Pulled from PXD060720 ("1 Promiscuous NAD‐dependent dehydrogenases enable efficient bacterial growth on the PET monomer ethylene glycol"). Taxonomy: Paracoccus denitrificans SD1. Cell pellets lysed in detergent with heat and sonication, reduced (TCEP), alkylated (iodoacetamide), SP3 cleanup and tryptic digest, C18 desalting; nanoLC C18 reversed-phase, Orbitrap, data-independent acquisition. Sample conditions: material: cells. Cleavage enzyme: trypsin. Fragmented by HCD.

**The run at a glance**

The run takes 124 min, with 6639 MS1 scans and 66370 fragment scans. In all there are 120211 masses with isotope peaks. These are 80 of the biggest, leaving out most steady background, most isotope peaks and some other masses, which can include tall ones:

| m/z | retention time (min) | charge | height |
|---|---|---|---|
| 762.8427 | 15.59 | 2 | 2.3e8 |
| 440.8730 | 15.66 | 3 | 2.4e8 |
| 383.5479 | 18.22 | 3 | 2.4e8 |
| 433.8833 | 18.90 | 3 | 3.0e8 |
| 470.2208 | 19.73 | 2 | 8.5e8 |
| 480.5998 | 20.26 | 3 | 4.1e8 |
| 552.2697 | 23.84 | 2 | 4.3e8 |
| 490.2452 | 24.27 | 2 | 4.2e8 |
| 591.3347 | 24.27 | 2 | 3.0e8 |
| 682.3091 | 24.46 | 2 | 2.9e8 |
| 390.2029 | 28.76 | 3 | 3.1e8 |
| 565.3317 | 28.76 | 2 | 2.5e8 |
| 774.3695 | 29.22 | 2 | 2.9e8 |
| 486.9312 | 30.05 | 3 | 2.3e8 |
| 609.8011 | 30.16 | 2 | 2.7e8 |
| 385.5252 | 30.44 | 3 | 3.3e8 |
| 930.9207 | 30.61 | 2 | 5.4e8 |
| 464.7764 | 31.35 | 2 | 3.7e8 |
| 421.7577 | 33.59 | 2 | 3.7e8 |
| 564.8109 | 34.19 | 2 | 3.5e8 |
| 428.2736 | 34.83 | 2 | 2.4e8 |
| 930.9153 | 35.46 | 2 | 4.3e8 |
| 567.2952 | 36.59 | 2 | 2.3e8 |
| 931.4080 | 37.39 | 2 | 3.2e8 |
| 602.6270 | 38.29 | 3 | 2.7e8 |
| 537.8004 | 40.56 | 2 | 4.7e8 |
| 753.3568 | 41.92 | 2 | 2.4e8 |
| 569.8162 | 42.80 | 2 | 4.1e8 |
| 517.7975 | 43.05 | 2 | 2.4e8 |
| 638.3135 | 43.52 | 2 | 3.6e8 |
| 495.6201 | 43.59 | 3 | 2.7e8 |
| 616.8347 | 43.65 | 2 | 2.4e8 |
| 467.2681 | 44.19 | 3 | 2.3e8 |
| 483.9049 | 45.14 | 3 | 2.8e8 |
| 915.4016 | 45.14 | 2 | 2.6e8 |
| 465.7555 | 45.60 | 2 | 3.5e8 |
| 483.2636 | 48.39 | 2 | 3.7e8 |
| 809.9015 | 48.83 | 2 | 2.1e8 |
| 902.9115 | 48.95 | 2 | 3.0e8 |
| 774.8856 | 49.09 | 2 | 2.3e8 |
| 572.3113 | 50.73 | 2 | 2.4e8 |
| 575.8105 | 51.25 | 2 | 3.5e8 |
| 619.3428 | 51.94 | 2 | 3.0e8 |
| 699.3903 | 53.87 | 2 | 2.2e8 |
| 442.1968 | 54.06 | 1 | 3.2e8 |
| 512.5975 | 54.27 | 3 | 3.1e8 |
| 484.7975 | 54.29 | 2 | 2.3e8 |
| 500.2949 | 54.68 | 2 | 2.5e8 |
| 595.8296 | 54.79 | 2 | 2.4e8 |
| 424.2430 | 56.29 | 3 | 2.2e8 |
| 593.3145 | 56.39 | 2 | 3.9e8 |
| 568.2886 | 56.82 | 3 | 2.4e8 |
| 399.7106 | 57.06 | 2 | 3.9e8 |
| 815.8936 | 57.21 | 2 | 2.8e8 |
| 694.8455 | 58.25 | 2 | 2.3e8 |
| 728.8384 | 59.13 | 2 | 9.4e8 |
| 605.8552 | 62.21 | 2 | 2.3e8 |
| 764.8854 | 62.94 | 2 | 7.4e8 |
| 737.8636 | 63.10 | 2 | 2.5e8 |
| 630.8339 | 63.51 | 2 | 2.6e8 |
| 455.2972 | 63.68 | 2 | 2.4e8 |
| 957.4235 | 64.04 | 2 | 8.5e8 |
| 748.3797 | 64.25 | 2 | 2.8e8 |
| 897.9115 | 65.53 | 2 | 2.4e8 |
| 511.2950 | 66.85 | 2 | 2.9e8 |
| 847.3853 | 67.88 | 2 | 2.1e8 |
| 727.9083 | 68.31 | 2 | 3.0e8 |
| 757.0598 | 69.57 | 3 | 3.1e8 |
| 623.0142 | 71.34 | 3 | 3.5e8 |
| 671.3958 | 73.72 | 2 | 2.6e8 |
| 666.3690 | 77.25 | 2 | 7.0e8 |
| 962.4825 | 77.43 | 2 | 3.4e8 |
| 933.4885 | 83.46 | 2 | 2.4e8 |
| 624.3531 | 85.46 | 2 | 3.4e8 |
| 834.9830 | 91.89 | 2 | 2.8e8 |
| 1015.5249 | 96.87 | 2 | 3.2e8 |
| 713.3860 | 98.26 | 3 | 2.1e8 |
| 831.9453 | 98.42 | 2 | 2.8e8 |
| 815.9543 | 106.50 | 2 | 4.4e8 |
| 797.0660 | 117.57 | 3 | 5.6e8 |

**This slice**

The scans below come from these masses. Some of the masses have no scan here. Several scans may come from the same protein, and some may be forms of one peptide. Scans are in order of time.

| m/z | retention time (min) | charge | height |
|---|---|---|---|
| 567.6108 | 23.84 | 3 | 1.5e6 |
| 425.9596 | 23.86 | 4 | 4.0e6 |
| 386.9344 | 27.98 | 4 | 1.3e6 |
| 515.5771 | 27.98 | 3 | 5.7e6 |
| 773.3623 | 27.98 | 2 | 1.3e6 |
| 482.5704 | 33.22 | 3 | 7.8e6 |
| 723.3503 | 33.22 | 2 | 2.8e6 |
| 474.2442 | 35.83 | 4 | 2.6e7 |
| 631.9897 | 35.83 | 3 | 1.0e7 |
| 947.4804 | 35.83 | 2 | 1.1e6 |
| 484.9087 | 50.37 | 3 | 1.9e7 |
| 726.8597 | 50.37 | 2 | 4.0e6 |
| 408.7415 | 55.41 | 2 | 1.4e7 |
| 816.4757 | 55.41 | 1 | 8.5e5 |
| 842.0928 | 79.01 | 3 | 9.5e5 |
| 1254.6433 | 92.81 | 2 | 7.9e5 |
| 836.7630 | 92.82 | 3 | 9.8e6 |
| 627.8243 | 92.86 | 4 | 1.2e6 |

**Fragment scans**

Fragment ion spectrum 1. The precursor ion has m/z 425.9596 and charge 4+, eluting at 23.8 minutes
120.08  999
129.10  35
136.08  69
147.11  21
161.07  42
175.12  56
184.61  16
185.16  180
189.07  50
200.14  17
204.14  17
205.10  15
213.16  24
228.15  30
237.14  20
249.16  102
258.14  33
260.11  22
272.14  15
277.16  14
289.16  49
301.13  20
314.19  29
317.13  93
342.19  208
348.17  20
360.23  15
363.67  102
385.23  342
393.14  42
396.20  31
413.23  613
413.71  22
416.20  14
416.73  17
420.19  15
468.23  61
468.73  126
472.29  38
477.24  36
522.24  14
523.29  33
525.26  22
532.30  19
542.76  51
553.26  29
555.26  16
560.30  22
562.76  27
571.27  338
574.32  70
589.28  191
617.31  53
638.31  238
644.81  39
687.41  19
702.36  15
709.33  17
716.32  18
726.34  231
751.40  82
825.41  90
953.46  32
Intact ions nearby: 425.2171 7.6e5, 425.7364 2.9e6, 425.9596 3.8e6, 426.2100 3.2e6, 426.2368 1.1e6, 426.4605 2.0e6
Best candidate: RANAFGMQVHYHNR
Confidence: 0.99
Next best: none close
Fragment matches: imm F at 120.08, imm Y at 136.08, GM-CO internal at 161.07, y1 at 175.12, GM internal at 189.07, y3-NH3²⁺ at 205.10, VH internal at 237.14, MQ internal at 260.11, y2-NH3 at 272.14, y2 at 289.16, HY internal at 301.13, a3 at 314.19, GMQ internal at 317.13, b3 at 342.19, y5²⁺ at 363.67, a4 at 385.23, b4-NH3 at 396.20, b4 at 413.23, GMQV internal at 416.20, y7-NH3²⁺ at 468.73, y7²⁺ at 477.24, a5 at 532.30, y8²⁺ at 542.76, b5 at 560.30, y9-NH3²⁺ at 562.76, y9²⁺ at 571.27, y4 at 589.28, b6 at 617.31, y10²⁺ at 644.81, y5 at 726.34, y6 at 825.41, y7 at 953.46

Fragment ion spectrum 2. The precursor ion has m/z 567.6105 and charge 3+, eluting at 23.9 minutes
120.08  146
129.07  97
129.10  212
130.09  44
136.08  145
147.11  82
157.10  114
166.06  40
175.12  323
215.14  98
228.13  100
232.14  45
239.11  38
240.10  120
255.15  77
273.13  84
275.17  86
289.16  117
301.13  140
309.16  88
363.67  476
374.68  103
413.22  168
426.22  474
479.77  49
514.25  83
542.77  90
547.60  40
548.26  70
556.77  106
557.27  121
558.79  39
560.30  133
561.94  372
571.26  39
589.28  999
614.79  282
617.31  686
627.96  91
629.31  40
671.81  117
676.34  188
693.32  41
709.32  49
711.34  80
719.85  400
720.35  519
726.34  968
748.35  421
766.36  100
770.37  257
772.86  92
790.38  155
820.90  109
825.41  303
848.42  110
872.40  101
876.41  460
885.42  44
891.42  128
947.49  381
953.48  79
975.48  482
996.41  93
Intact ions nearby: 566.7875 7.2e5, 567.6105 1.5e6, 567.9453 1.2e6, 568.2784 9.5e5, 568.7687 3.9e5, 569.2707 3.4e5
The same neutral mass as scan 1, at another charge and at about the same time. Shared peaks include scan 1's y1, y2, y4, y5, y5²⁺, y6, y7 and y9²⁺.
Best candidate: RANAFGMQVHYHNR
Confidence: 0.99
Next best: none close
Fragment matches: imm F at 120.08, imm Y at 136.08, y1 at 175.12, QV internal at 228.13, HY-CO internal at 273.13, y2 at 289.16, HY internal at 301.13, b6²⁺ at 309.16, y5²⁺ at 363.67, b7²⁺ at 374.68, b4 at 413.22, y3 at 426.22, b10-NH3²⁺ at 548.26, b10²⁺ at 556.77, b10²⁺ M+1 at 557.27, b5 at 560.30, precursor-NH3³⁺ at 561.94, y9²⁺ at 571.26, y4 at 589.28, b6 at 617.31, b11-H2O²⁺ at 629.31, y11-NH3²⁺ at 671.81, y5-NH3 at 709.32, y5 at 726.34, b7 at 748.35, y13²⁺ at 772.86, y6 at 825.41, a8 at 848.42, b8 at 876.41, a9 at 947.49, y7 at 953.48, b9 at 975.48

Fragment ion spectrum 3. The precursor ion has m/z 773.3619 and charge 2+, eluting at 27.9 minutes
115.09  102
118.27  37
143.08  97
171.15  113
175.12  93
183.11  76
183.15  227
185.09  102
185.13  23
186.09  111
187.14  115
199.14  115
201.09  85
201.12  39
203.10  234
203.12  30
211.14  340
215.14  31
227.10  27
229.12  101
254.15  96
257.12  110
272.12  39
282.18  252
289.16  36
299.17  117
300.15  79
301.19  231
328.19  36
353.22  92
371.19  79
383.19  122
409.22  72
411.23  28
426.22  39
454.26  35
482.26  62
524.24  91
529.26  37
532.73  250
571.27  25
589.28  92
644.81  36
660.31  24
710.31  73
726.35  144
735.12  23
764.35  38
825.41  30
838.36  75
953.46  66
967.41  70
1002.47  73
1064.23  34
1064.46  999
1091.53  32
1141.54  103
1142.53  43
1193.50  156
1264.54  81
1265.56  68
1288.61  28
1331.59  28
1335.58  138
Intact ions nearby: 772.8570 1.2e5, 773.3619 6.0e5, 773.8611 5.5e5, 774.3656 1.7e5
Best candidate: ANAFGMQVHYHNR as its M+1 isotope
Confidence: 0.90
Next best: none close
Fragment matches: y1 at 175.12, b2 at 186.09, b3 at 257.12, y2 at 289.16, y3 at 426.22, y9²⁺ at 571.27, y4 at 589.28, y10²⁺ at 644.81, y5 at 726.35, precursor-NH3²⁺ at 764.35, y6 at 825.41, y7 at 953.46, y9 at 1141.54, y10 at 1288.61

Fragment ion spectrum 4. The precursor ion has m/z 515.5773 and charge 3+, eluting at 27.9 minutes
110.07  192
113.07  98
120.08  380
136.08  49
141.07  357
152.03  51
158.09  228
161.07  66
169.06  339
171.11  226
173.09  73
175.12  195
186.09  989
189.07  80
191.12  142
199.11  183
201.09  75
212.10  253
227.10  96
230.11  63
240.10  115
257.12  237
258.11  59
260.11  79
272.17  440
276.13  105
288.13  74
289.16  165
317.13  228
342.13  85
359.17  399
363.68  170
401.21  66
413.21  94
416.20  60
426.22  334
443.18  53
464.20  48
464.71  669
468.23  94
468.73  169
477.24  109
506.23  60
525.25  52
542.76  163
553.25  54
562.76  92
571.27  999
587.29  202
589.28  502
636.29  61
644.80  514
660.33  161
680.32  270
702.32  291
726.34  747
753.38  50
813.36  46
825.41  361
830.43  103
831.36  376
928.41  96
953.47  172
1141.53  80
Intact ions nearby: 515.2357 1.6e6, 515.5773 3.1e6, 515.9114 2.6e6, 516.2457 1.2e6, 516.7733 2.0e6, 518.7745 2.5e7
Compared with scan 1, this peptide measures about 156.10 Da lighter. Shared peaks include scan 1's y5, y5²⁺, y6, y7, y7²⁺, y8²⁺, y9²⁺ and y10²⁺. Shifted by that mass: scan 1's b3 to 186.09 (b2 here), b4 to 257.12 (b3 here).
Best candidate: ANAFGMQVHYHNR
Confidence: 0.99
Next best: none close
Fragment matches: imm H at 110.07, imm F at 120.08, imm Y at 136.08, a2 at 158.09, GM-CO internal at 161.07, b2-NH3 at 169.06, y1 at 175.12, b2 at 186.09, GM internal at 189.07, b3-NH3 at 240.10, b3 at 257.12, MQ internal at 260.11, AFG internal at 276.13, y2 at 289.16, GMQ internal at 317.13, y5²⁺ at 363.68, y6²⁺ at 413.21, GMQV internal at 416.20, y3 at 426.22, FGMQ internal at 464.20, y7-NH3²⁺ at 468.73, y7²⁺ at 477.24, y8²⁺ at 542.76, y9-NH3²⁺ at 562.76, y9²⁺ at 571.27, y4 at 589.28, y10-NH3²⁺ at 636.29, y10²⁺ at 644.80, y11²⁺ at 680.32, y5 at 726.34, y6 at 825.41, y7 at 953.47, y9 at 1141.53
Likely also present: TPEDWEPR (2+, m/z 515.24): b2 at 199.11, y2 at 272.17, y3 at 401.21, b4 at 443.18, y4 at 587.29, y5 at 702.32, y6 at 831.36, y7 at 928.41

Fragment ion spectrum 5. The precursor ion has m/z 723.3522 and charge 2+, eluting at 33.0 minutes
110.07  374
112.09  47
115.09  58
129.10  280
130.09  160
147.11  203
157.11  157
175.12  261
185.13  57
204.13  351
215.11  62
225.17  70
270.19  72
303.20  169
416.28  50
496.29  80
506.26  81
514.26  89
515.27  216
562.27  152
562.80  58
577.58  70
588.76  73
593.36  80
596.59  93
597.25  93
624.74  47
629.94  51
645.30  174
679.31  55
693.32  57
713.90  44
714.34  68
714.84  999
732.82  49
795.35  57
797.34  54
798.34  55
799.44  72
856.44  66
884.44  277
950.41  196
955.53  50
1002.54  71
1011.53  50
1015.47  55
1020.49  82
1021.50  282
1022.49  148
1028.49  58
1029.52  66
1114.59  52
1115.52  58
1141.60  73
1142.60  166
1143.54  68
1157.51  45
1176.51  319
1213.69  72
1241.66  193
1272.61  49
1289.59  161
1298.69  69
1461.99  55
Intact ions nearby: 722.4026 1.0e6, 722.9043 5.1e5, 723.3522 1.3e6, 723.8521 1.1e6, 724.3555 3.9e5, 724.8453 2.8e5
Best candidate: RLPEGMAEMQAGR
Confidence: 0.99
Next best: none close
Fragment matches: imm R-NH3 at 112.09, y1-H2O at 157.11, y1 at 175.12, y2-NH3 at 215.11, b2 at 270.19, b4 at 496.29, y5 at 562.27, y11²⁺ at 588.76, y12²⁺ at 645.30, precursor-H2O²⁺ at 714.34, precursor-NH3²⁺ at 714.84, b8 at 884.44, y9 at 950.41, b9 at 1015.47, b10 at 1143.54, y11 at 1176.51, y12 at 1289.59

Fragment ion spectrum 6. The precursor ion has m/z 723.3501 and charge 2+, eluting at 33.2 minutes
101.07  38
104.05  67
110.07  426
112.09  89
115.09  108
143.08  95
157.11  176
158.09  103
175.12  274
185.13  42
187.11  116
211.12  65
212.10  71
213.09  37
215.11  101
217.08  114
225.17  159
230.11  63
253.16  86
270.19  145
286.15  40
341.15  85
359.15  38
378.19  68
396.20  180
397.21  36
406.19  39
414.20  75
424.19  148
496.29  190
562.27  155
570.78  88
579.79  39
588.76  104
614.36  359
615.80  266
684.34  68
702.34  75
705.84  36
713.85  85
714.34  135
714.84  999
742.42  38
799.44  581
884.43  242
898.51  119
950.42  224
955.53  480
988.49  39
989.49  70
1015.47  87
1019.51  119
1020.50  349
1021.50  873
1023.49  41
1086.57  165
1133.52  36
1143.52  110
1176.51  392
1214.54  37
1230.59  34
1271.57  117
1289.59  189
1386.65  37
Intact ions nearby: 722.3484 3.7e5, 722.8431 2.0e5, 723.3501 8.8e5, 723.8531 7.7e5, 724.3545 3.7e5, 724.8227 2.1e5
The same precursor as scan 5 and at about the same time. Shared peaks include that scan's b9, b10, y1, y5, y9, y11, y11²⁺ and y12.
Best candidate: RLPEGMAEMQAGR
Confidence: 0.99
Next best: none close
Fragment matches: imm Q at 101.07, imm M at 104.05, imm R-NH3 at 112.09, y1-H2O at 157.11, y1-NH3 at 158.09, y1 at 175.12, y2-NH3 at 215.11, b2-NH3 at 253.16, b2 at 270.19, y3-NH3 at 286.15, LPEG internal at 397.21, b4 at 496.29, y5 at 562.27, y11²⁺ at 588.76, b6 at 684.34, precursor-H2O²⁺ at 714.34, precursor-NH3²⁺ at 714.84, b8 at 884.43, y9 at 950.42, b9 at 1015.47, b10 at 1143.52, y11 at 1176.51, b12 at 1271.57, y12 at 1289.59

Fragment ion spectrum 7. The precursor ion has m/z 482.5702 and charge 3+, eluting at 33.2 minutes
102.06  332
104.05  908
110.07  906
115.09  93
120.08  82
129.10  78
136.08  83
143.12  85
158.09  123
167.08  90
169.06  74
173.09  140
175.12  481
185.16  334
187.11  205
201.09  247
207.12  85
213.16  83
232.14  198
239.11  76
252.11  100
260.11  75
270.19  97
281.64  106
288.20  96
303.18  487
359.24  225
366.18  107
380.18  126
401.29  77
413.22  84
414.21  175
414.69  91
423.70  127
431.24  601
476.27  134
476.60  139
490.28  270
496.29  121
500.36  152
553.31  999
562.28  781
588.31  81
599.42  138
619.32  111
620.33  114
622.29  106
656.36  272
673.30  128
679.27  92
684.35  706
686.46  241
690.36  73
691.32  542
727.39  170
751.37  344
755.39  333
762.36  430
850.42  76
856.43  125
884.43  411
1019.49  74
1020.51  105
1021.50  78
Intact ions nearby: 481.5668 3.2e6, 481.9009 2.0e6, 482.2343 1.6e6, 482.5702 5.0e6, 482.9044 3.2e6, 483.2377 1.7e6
The same neutral mass as scan 5, at another charge and at about the same time. The peaks in common include that scan's b2, b4, b8, y1 and y5.
Best candidate: RLPEGMAEMQAGR
Confidence: 0.99
Next best: none close
Fragment matches: imm E at 102.06, imm M at 104.05, y1-NH3 at 158.09, AE-CO internal at 173.09, y1 at 175.12, AE internal at 201.09, y2 at 232.14, MQ internal at 260.11, b2 at 270.19, y5²⁺ at 281.64, y3 at 303.18, y4-H2O at 413.22, y4-NH3 at 414.21, y4 at 431.24, b4 at 496.29, b5 at 553.31, y5 at 562.28, a6 at 656.36, y6-H2O at 673.30, b6 at 684.35, y6 at 691.32, a7 at 727.39, b7 at 755.39, y7 at 762.36, a8 at 856.43, b8 at 884.43
Likely also present: HNLQEHSVVLIR (3+, m/z 482.27): b2 at 252.11, y2 at 288.20, y3 at 401.29, y4 at 500.36, y5 at 599.42, b5 at 622.29, y6 at 686.46

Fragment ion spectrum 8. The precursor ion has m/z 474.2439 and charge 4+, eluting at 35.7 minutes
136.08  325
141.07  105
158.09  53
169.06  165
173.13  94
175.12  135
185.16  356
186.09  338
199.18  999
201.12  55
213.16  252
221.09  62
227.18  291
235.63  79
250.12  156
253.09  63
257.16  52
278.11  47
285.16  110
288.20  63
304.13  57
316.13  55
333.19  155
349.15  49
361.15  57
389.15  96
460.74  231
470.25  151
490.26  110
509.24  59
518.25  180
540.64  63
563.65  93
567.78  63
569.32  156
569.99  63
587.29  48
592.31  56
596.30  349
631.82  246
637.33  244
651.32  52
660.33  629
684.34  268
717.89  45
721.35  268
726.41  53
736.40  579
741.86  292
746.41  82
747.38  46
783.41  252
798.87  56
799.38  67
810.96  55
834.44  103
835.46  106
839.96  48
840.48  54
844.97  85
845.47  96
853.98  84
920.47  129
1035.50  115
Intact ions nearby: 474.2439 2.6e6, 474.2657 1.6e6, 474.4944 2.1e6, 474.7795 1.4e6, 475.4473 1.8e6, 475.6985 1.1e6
Best candidate: LIANYGAGVDHVDVHSAR
Confidence: 0.99
Next best: none close
Fragment matches: imm Y at 136.08, y1-NH3 at 158.09, y1 at 175.12, AN internal at 186.09, a2 at 199.18, YG internal at 221.09, b2 at 227.18, y4²⁺ at 235.63, NY-CO internal at 250.12, DH internal at 253.09, NY internal at 278.11, y5²⁺ at 285.16, y3 at 333.19, ANY internal at 349.15, y8²⁺ at 460.74, y4 at 470.25, y9-H2O²⁺ at 509.24, y9²⁺ at 518.25, y10²⁺ at 567.78, y5 at 569.32, y11²⁺ at 596.30, y12²⁺ at 631.82, y13-H2O²⁺ at 651.32, y13²⁺ at 660.33, y6 at 684.34, y14²⁺ at 741.86, y7 at 783.41, y8 at 920.47, y9 at 1035.50
Likely also present: IVVFSGGAAK (2+, m/z 474.78): b2 at 213.16, y6 at 490.26, y7 at 637.33, y8 at 736.40, y9 at 835.46

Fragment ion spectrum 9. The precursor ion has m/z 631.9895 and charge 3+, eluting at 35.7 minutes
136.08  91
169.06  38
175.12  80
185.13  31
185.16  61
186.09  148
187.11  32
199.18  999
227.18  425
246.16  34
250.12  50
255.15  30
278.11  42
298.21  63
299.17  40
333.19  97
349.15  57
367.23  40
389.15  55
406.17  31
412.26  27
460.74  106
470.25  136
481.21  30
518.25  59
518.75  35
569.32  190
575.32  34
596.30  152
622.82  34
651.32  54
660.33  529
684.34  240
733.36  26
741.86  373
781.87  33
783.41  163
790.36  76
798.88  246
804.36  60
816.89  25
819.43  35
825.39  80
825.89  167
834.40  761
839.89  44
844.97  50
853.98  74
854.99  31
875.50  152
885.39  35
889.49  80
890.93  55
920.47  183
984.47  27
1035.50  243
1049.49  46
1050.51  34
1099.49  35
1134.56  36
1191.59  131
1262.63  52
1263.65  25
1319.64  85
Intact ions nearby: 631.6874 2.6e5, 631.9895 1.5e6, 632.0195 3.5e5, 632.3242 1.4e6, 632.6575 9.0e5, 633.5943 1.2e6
The same neutral mass as scan 8, in a different charge state and at about the same time. Recurring here: scan 8's y7, y8, y8²⁺, y9, y9²⁺, y11²⁺, y13²⁺ and y14²⁺.
Best candidate: LIANYGAGVDHVDVHSAR
Confidence: 0.99
Next best: none close
Fragment matches: imm Y at 136.08, y1 at 175.12, IA internal at 185.13, AN internal at 186.09, a2 at 199.18, b2 at 227.18, y2 at 246.16, NY-CO internal at 250.12, NY internal at 278.11, b3 at 298.21, IAN internal at 299.17, y3 at 333.19, ANY internal at 349.15, ANYG internal at 406.17, b4 at 412.26, y8²⁺ at 460.74, y4 at 470.25, y9²⁺ at 518.25, y5 at 569.32, b5 at 575.32, y11²⁺ at 596.30, y13-H2O²⁺ at 651.32, y13²⁺ at 660.33, y6 at 684.34, y14²⁺ at 741.86, y7 at 783.41, y15-NH3²⁺ at 790.36, y15²⁺ at 798.88, y16-H2O²⁺ at 825.39, y16-NH3²⁺ at 825.89, y16²⁺ at 834.40, y17²⁺ at 890.93, y8 at 920.47, y9 at 1035.50, y10 at 1134.56, y11 at 1191.59, y12 at 1262.63, y13 at 1319.64

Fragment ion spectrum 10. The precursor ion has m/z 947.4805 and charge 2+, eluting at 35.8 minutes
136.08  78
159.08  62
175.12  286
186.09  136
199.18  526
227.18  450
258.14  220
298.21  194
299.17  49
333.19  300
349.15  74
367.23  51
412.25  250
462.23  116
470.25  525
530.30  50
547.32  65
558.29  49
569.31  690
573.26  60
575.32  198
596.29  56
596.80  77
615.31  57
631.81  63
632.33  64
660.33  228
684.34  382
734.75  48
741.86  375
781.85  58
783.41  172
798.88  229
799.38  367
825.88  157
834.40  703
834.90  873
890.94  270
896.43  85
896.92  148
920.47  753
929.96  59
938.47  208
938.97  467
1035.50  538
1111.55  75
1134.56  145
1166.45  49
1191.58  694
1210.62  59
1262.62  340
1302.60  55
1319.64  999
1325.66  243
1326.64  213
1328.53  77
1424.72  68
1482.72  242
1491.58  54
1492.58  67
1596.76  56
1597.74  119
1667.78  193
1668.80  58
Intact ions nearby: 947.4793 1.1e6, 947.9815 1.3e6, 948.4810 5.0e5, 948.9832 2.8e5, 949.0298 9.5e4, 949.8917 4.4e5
The same neutral mass as scan 8, at another charge and at about the same time. The peaks in common include scan 8's y6, y7, y8, y9, y11²⁺, y12²⁺, y13²⁺ and y14²⁺.
Best candidate: LIANYGAGVDHVDVHSAR
Confidence: 0.99
Next best: none close
Fragment matches: imm Y at 136.08, SA internal at 159.08, y1 at 175.12, AN internal at 186.09, a2 at 199.18, b2 at 227.18, b3 at 298.21, IAN internal at 299.17, y3 at 333.19, ANY internal at 349.15, b4 at 412.25, IANY internal at 462.23, y4 at 470.25, a5 at 547.32, b5-NH3 at 558.29, y5 at 569.31, b5 at 575.32, y11²⁺ at 596.29, y11²⁺ M+1 at 596.80, b6-NH3 at 615.31, y12²⁺ at 631.81, b6 at 632.33, y13²⁺ at 660.33, y6 at 684.34, y14²⁺ at 741.86, y7 at 783.41, y15²⁺ at 798.88, y15²⁺ M+1 at 799.38, y16-NH3²⁺ at 825.88, y16²⁺ at 834.40, y16²⁺ M+1 at 834.90, y17²⁺ at 890.94, y8 at 920.47, precursor-H2O²⁺ at 938.47, precursor-NH3²⁺ at 938.97, y9 at 1035.50, b11 at 1111.55, y10 at 1134.56, y11 at 1191.58, b12 at 1210.62, y12 at 1262.62, y13-NH3 at 1302.60, y13 at 1319.64, b13 at 1325.66, b14 at 1424.72, y14 at 1482.72, y15 at 1596.76, y16 at 1667.78

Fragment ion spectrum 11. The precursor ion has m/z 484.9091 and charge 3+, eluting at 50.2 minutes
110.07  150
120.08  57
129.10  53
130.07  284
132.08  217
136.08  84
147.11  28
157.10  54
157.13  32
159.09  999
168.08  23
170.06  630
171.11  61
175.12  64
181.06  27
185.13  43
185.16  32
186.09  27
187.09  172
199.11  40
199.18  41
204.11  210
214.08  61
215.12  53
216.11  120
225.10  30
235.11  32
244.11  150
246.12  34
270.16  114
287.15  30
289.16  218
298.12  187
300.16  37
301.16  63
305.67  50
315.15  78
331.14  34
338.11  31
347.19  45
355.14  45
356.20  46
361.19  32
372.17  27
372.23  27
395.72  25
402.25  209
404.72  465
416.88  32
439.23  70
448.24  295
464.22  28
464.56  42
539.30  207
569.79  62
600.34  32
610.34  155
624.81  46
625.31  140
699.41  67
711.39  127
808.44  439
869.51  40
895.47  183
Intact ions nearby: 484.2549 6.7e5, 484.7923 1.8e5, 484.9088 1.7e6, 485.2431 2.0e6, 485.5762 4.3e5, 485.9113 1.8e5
Best candidate: WQGWSPTAHLGGR
Confidence: 0.99
Next best: none close
Fragment matches: imm H at 110.07, imm W at 159.09, LG internal at 171.11, y1 at 175.12, QG internal at 186.09, PT internal at 199.11, GW-CO internal at 216.11, GW internal at 244.11, y5²⁺ at 270.16, a2 at 287.15, y3 at 289.16, b2-NH3 at 298.12, y6²⁺ at 305.67, b2 at 315.15, GWS internal at 331.14, y7-H2O²⁺ at 347.19, b3-NH3 at 355.14, y7²⁺ at 356.20, b3 at 372.17, y8-H2O²⁺ at 395.72, y4 at 402.25, y8²⁺ at 404.72, y9-H2O²⁺ at 439.23, y9²⁺ at 448.24, y5 at 539.30, y11²⁺ at 569.79, y6 at 610.34, y12-H2O²⁺ at 624.81, y12-NH3²⁺ at 625.31, y7 at 711.39, y8 at 808.44, y9 at 895.47

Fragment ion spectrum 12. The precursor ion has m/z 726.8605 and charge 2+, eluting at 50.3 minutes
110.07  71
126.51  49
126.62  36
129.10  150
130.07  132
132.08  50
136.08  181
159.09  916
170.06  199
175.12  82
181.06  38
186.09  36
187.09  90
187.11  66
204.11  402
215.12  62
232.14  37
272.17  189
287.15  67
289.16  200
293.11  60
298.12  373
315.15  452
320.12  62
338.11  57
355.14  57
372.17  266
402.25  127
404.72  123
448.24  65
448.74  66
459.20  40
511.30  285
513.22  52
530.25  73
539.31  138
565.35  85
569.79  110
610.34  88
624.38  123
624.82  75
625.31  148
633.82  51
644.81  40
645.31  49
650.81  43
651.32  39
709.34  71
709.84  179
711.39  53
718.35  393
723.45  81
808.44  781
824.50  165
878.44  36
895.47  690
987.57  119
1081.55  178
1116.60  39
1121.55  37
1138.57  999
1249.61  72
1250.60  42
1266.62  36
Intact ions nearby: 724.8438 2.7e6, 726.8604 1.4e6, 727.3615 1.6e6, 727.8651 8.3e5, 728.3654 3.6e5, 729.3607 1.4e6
The same neutral mass as scan 11, in a different charge state and at about the same time. The peaks in common include that scan's y5, y6, y7, y8, y8²⁺, y9, y9²⁺ and y11²⁺.
Best candidate: WQGWSPTAHLGGR
Confidence: 0.99
Next best: none close
Fragment matches: imm H at 110.07, imm W at 159.09, y1 at 175.12, QG internal at 186.09, y2 at 232.14, a2 at 287.15, y3 at 289.16, b2-NH3 at 298.12, b2 at 315.15, b3-NH3 at 355.14, b3 at 372.17, y4 at 402.25, y8²⁺ at 404.72, y9²⁺ at 448.24, QGWS internal at 459.20, y5 at 539.31, y11²⁺ at 569.79, y6 at 610.34, y12-H2O²⁺ at 624.82, y12-NH3²⁺ at 625.31, y12²⁺ at 633.82, y7 at 711.39, precursor-NH3²⁺ at 718.35, y8 at 808.44, y9-NH3 at 878.44, y9 at 895.47, y10 at 1081.55, y11-NH3 at 1121.55, y11 at 1138.57, y12-NH3 at 1249.61
Likely also present: SSYEYTVIPAPAR (2+, m/z 727.37): y5 at 511.30, y6 at 624.38, y7 at 723.45, y8 at 824.50, y9 at 987.57

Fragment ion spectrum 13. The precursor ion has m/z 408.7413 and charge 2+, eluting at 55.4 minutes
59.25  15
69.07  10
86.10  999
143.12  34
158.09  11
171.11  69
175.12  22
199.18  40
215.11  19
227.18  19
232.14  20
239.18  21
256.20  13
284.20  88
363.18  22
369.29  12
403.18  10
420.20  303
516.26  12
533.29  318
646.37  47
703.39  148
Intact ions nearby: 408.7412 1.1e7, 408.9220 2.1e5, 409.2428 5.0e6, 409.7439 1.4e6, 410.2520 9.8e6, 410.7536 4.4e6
Best candidate: LGILGMGR
Confidence: 0.99
Next best: none close
Fragment matches: imm L/I at 86.10, a2 at 143.12, y1-NH3 at 158.09, b2 at 171.11, y1 at 175.12, IL-CO internal at 199.18, y2-NH3 at 215.11, IL internal at 227.18, y2 at 232.14, a3 at 256.20, b3 at 284.20, y3 at 363.18, y4-NH3 at 403.18, y4 at 420.20, y5-NH3 at 516.26, y5 at 533.29, y6 at 646.37, y7 at 703.39

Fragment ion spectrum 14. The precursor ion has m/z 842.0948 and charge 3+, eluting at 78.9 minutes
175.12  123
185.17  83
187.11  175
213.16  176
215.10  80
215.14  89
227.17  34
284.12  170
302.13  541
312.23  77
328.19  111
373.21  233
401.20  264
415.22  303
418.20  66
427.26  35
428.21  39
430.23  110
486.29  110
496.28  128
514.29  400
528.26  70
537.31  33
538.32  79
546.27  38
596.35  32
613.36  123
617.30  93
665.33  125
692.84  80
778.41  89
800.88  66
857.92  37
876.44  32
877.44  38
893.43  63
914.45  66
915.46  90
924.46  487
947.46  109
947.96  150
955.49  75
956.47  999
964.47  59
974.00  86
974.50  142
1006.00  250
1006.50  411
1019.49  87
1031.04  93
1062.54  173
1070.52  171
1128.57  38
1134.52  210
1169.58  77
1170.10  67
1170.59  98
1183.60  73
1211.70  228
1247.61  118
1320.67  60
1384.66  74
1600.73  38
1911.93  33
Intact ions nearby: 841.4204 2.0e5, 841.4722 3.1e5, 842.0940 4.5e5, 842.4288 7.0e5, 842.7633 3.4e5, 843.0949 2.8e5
Best candidate: VSDVLVPTITDHIDAAM(ox)LAQAGDR
Confidence: 0.99
Next best: none close
Fragment matches: y1 at 175.12, VL-CO internal at 185.17, b2 at 187.11, VL internal at 213.16, DV internal at 215.10, TI internal at 215.14, b3-H2O at 284.12, b3 at 302.13, VLV internal at 312.23, DVL internal at 328.19, a4 at 373.21, b4 at 401.20, SDVL internal at 415.22, y4 at 418.20, DVLV internal at 427.26, a5 at 486.29, b5-H2O at 496.28, b5 at 514.29, PTITD internal at 528.26, y5 at 546.27, b6 at 613.36, y6 at 617.30, PTITDH internal at 665.33, y13²⁺ at 692.84, y15²⁺ at 800.88, y18-CH4SO²⁺ at 924.46, y18-H2O²⁺ at 947.46, y18-NH3²⁺ at 947.96, y10-CH4SO at 955.49, y18²⁺ at 956.47, y19-CH4SO²⁺ at 974.00, y19-CH4SO²⁺ M+1 at 974.50, y19²⁺ at 1006.00, y19²⁺ M+1 at 1006.50, y10 at 1019.49, y20²⁺ at 1062.54, y11-CH4SO at 1070.52, y11 at 1134.52, y22²⁺ at 1169.58, y12 at 1247.61, y13-CH4SO at 1320.67, y13 at 1384.66, y15 at 1600.73, y18 at 1911.93

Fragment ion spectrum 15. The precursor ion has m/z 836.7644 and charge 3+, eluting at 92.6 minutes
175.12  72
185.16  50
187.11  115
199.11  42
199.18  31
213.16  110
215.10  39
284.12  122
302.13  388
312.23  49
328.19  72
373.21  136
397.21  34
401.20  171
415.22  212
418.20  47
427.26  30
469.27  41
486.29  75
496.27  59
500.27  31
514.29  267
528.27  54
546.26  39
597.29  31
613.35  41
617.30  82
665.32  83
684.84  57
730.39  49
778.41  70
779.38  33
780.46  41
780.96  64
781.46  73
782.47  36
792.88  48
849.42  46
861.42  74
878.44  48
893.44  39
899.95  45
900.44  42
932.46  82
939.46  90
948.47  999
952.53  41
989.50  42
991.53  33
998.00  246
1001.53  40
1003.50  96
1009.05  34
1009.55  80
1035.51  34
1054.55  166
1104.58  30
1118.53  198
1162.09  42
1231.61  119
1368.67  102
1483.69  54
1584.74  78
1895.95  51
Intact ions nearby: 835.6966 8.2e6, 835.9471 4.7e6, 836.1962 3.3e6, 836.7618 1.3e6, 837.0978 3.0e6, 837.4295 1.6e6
Against scan 14, this peptide measures about 15.99 Da lighter. Shared peaks include that scan's b3, b4, b5, b6, y1, y4, y5 and y6. Moved by the same mass, divided by the ion's charge: scan 14's y10 to 1003.50, y11 to 1118.53, y12 to 1231.61, y13 to 1368.67, y13²⁺ to 684.84.
Best candidate: VSDVLVPTITDHIDAAMLAQAGDR
Confidence: 0.99
Next best: none close
Fragment matches: y1 at 175.12, VL-CO internal at 185.16, b2 at 187.11, PT internal at 199.11, VL internal at 213.16, DV internal at 215.10, b3-H2O at 284.12, b3 at 302.13, VLV internal at 312.23, DVL internal at 328.19, a4 at 373.21, b4 at 401.20, SDVL internal at 415.22, y4 at 418.20, DVLV internal at 427.26, a5 at 486.29, b5-H2O at 496.27, b5 at 514.29, PTITD internal at 528.27, y5 at 546.26, b6 at 613.35, y6 at 617.30, PTITDH internal at 665.32, y13²⁺ at 684.84, y7 at 730.39, y15²⁺ at 792.88, y16²⁺ at 849.42, y8 at 861.42, y9 at 932.46, y18-H2O²⁺ at 939.46, y18²⁺ at 948.47, y19²⁺ at 998.00, y10 at 1003.50, y20²⁺ at 1054.55, y11 at 1118.53, y12 at 1231.61, y13 at 1368.67, y14 at 1483.69, y15 at 1584.74

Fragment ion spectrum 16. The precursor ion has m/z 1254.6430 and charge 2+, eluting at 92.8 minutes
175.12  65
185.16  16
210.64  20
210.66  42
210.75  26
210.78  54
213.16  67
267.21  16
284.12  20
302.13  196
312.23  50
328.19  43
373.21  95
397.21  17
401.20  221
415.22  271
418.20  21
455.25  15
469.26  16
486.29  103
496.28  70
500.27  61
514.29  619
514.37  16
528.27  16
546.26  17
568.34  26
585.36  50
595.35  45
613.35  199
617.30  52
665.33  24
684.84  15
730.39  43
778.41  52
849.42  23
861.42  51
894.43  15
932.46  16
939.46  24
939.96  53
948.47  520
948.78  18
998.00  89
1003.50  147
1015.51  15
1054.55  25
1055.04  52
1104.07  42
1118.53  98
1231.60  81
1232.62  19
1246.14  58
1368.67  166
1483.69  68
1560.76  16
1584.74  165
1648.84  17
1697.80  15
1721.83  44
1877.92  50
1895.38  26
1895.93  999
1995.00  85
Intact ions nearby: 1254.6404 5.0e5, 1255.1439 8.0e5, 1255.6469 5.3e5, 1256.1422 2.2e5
Same neutral mass as scan 15, in a different charge state and at about the same time. Shared peaks include that scan's y13, y13²⁺, y14, y15, y16²⁺, y18²⁺, y19²⁺ and y20²⁺.
Best candidate: VSDVLVPTITDHIDAAMLAQAGDR
Confidence: 0.99
Next best: none close
Fragment matches: y1 at 175.12, VL-CO internal at 185.16, VL internal at 213.16, b3-H2O at 284.12, b3 at 302.13, VLV internal at 312.23, DVL internal at 328.19, a4 at 373.21, b4 at 401.20, SDVL internal at 415.22, y4 at 418.20, a5 at 486.29, b5-H2O at 496.28, b5 at 514.29, PTITD internal at 528.27, y5 at 546.26, a6 at 585.36, b6-H2O at 595.35, b6 at 613.35, y6 at 617.30, PTITDH internal at 665.33, y13²⁺ at 684.84, y7 at 730.39, y16²⁺ at 849.42, y8 at 861.42, y9 at 932.46, y18-H2O²⁺ at 939.46, y18-NH3²⁺ at 939.96, y18²⁺ at 948.47, y19²⁺ at 998.00, y10 at 1003.50, y20²⁺ at 1054.55, y21²⁺ at 1104.07, y11 at 1118.53, y12 at 1231.60, precursor-NH3²⁺ at 1246.14, y13 at 1368.67, y14 at 1483.69, y15 at 1584.74, y18-H2O at 1877.92, y18 at 1895.93, y19 at 1995.00

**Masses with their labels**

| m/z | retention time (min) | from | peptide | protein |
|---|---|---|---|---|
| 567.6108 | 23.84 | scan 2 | RANAFGMQVHYHNR | Glyoxylate reductase (A1B3E0) |
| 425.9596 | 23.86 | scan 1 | RANAFGMQVHYHNR | Glyoxylate reductase (A1B3E0) |
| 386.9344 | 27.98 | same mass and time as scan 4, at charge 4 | ANAFGMQVHYHNR | Glyoxylate reductase (A1B3E0) |
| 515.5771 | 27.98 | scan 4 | ANAFGMQVHYHNR | Glyoxylate reductase (A1B3E0) |
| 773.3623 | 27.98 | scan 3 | ANAFGMQVHYHNR as its M+1 isotope | Glyoxylate reductase (A1B3E0) |
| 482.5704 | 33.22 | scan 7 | RLPEGMAEMQAGR | Glyoxylate reductase (A1B3E0) |
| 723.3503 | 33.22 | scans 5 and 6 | RLPEGMAEMQAGR | Glyoxylate reductase (A1B3E0) |
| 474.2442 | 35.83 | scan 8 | LIANYGAGVDHVDVHSAR | Glyoxylate reductase (A1B3E0) |
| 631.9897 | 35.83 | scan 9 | LIANYGAGVDHVDVHSAR | Glyoxylate reductase (A1B3E0) |
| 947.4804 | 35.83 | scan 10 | LIANYGAGVDHVDVHSAR | Glyoxylate reductase (A1B3E0) |
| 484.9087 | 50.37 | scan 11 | WQGWSPTAHLGGR | Glyoxylate reductase (A1B3E0) |
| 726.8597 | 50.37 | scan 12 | WQGWSPTAHLGGR | Glyoxylate reductase (A1B3E0) |
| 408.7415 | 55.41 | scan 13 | LGILGMGR | Glyoxylate reductase (A1B3E0) |
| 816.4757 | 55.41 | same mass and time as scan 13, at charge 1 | LGILGMGR | Glyoxylate reductase (A1B3E0) |
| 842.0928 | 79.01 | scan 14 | VSDVLVPTITDHIDAAM(ox)LAQAGDR | Glyoxylate reductase (A1B3E0) |
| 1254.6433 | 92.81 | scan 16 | VSDVLVPTITDHIDAAMLAQAGDR | Glyoxylate reductase (A1B3E0) |
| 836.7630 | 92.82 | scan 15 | VSDVLVPTITDHIDAAMLAQAGDR | Glyoxylate reductase (A1B3E0) |
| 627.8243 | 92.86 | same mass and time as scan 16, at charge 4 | VSDVLVPTITDHIDAAMLAQAGDR | Glyoxylate reductase (A1B3E0) |

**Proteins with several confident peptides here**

- Scans 1, 2, 3, 4, 5, 6, 7, 8, 9, 10, 11, 12, 13, 14, 15 and 16: 7 peptides of Glyoxylate reductase (Pden_1941, A1B3E0). These scans cover residues 56-79, 82-99, 130-155, 161-168 and 176-189 of its 336 residues.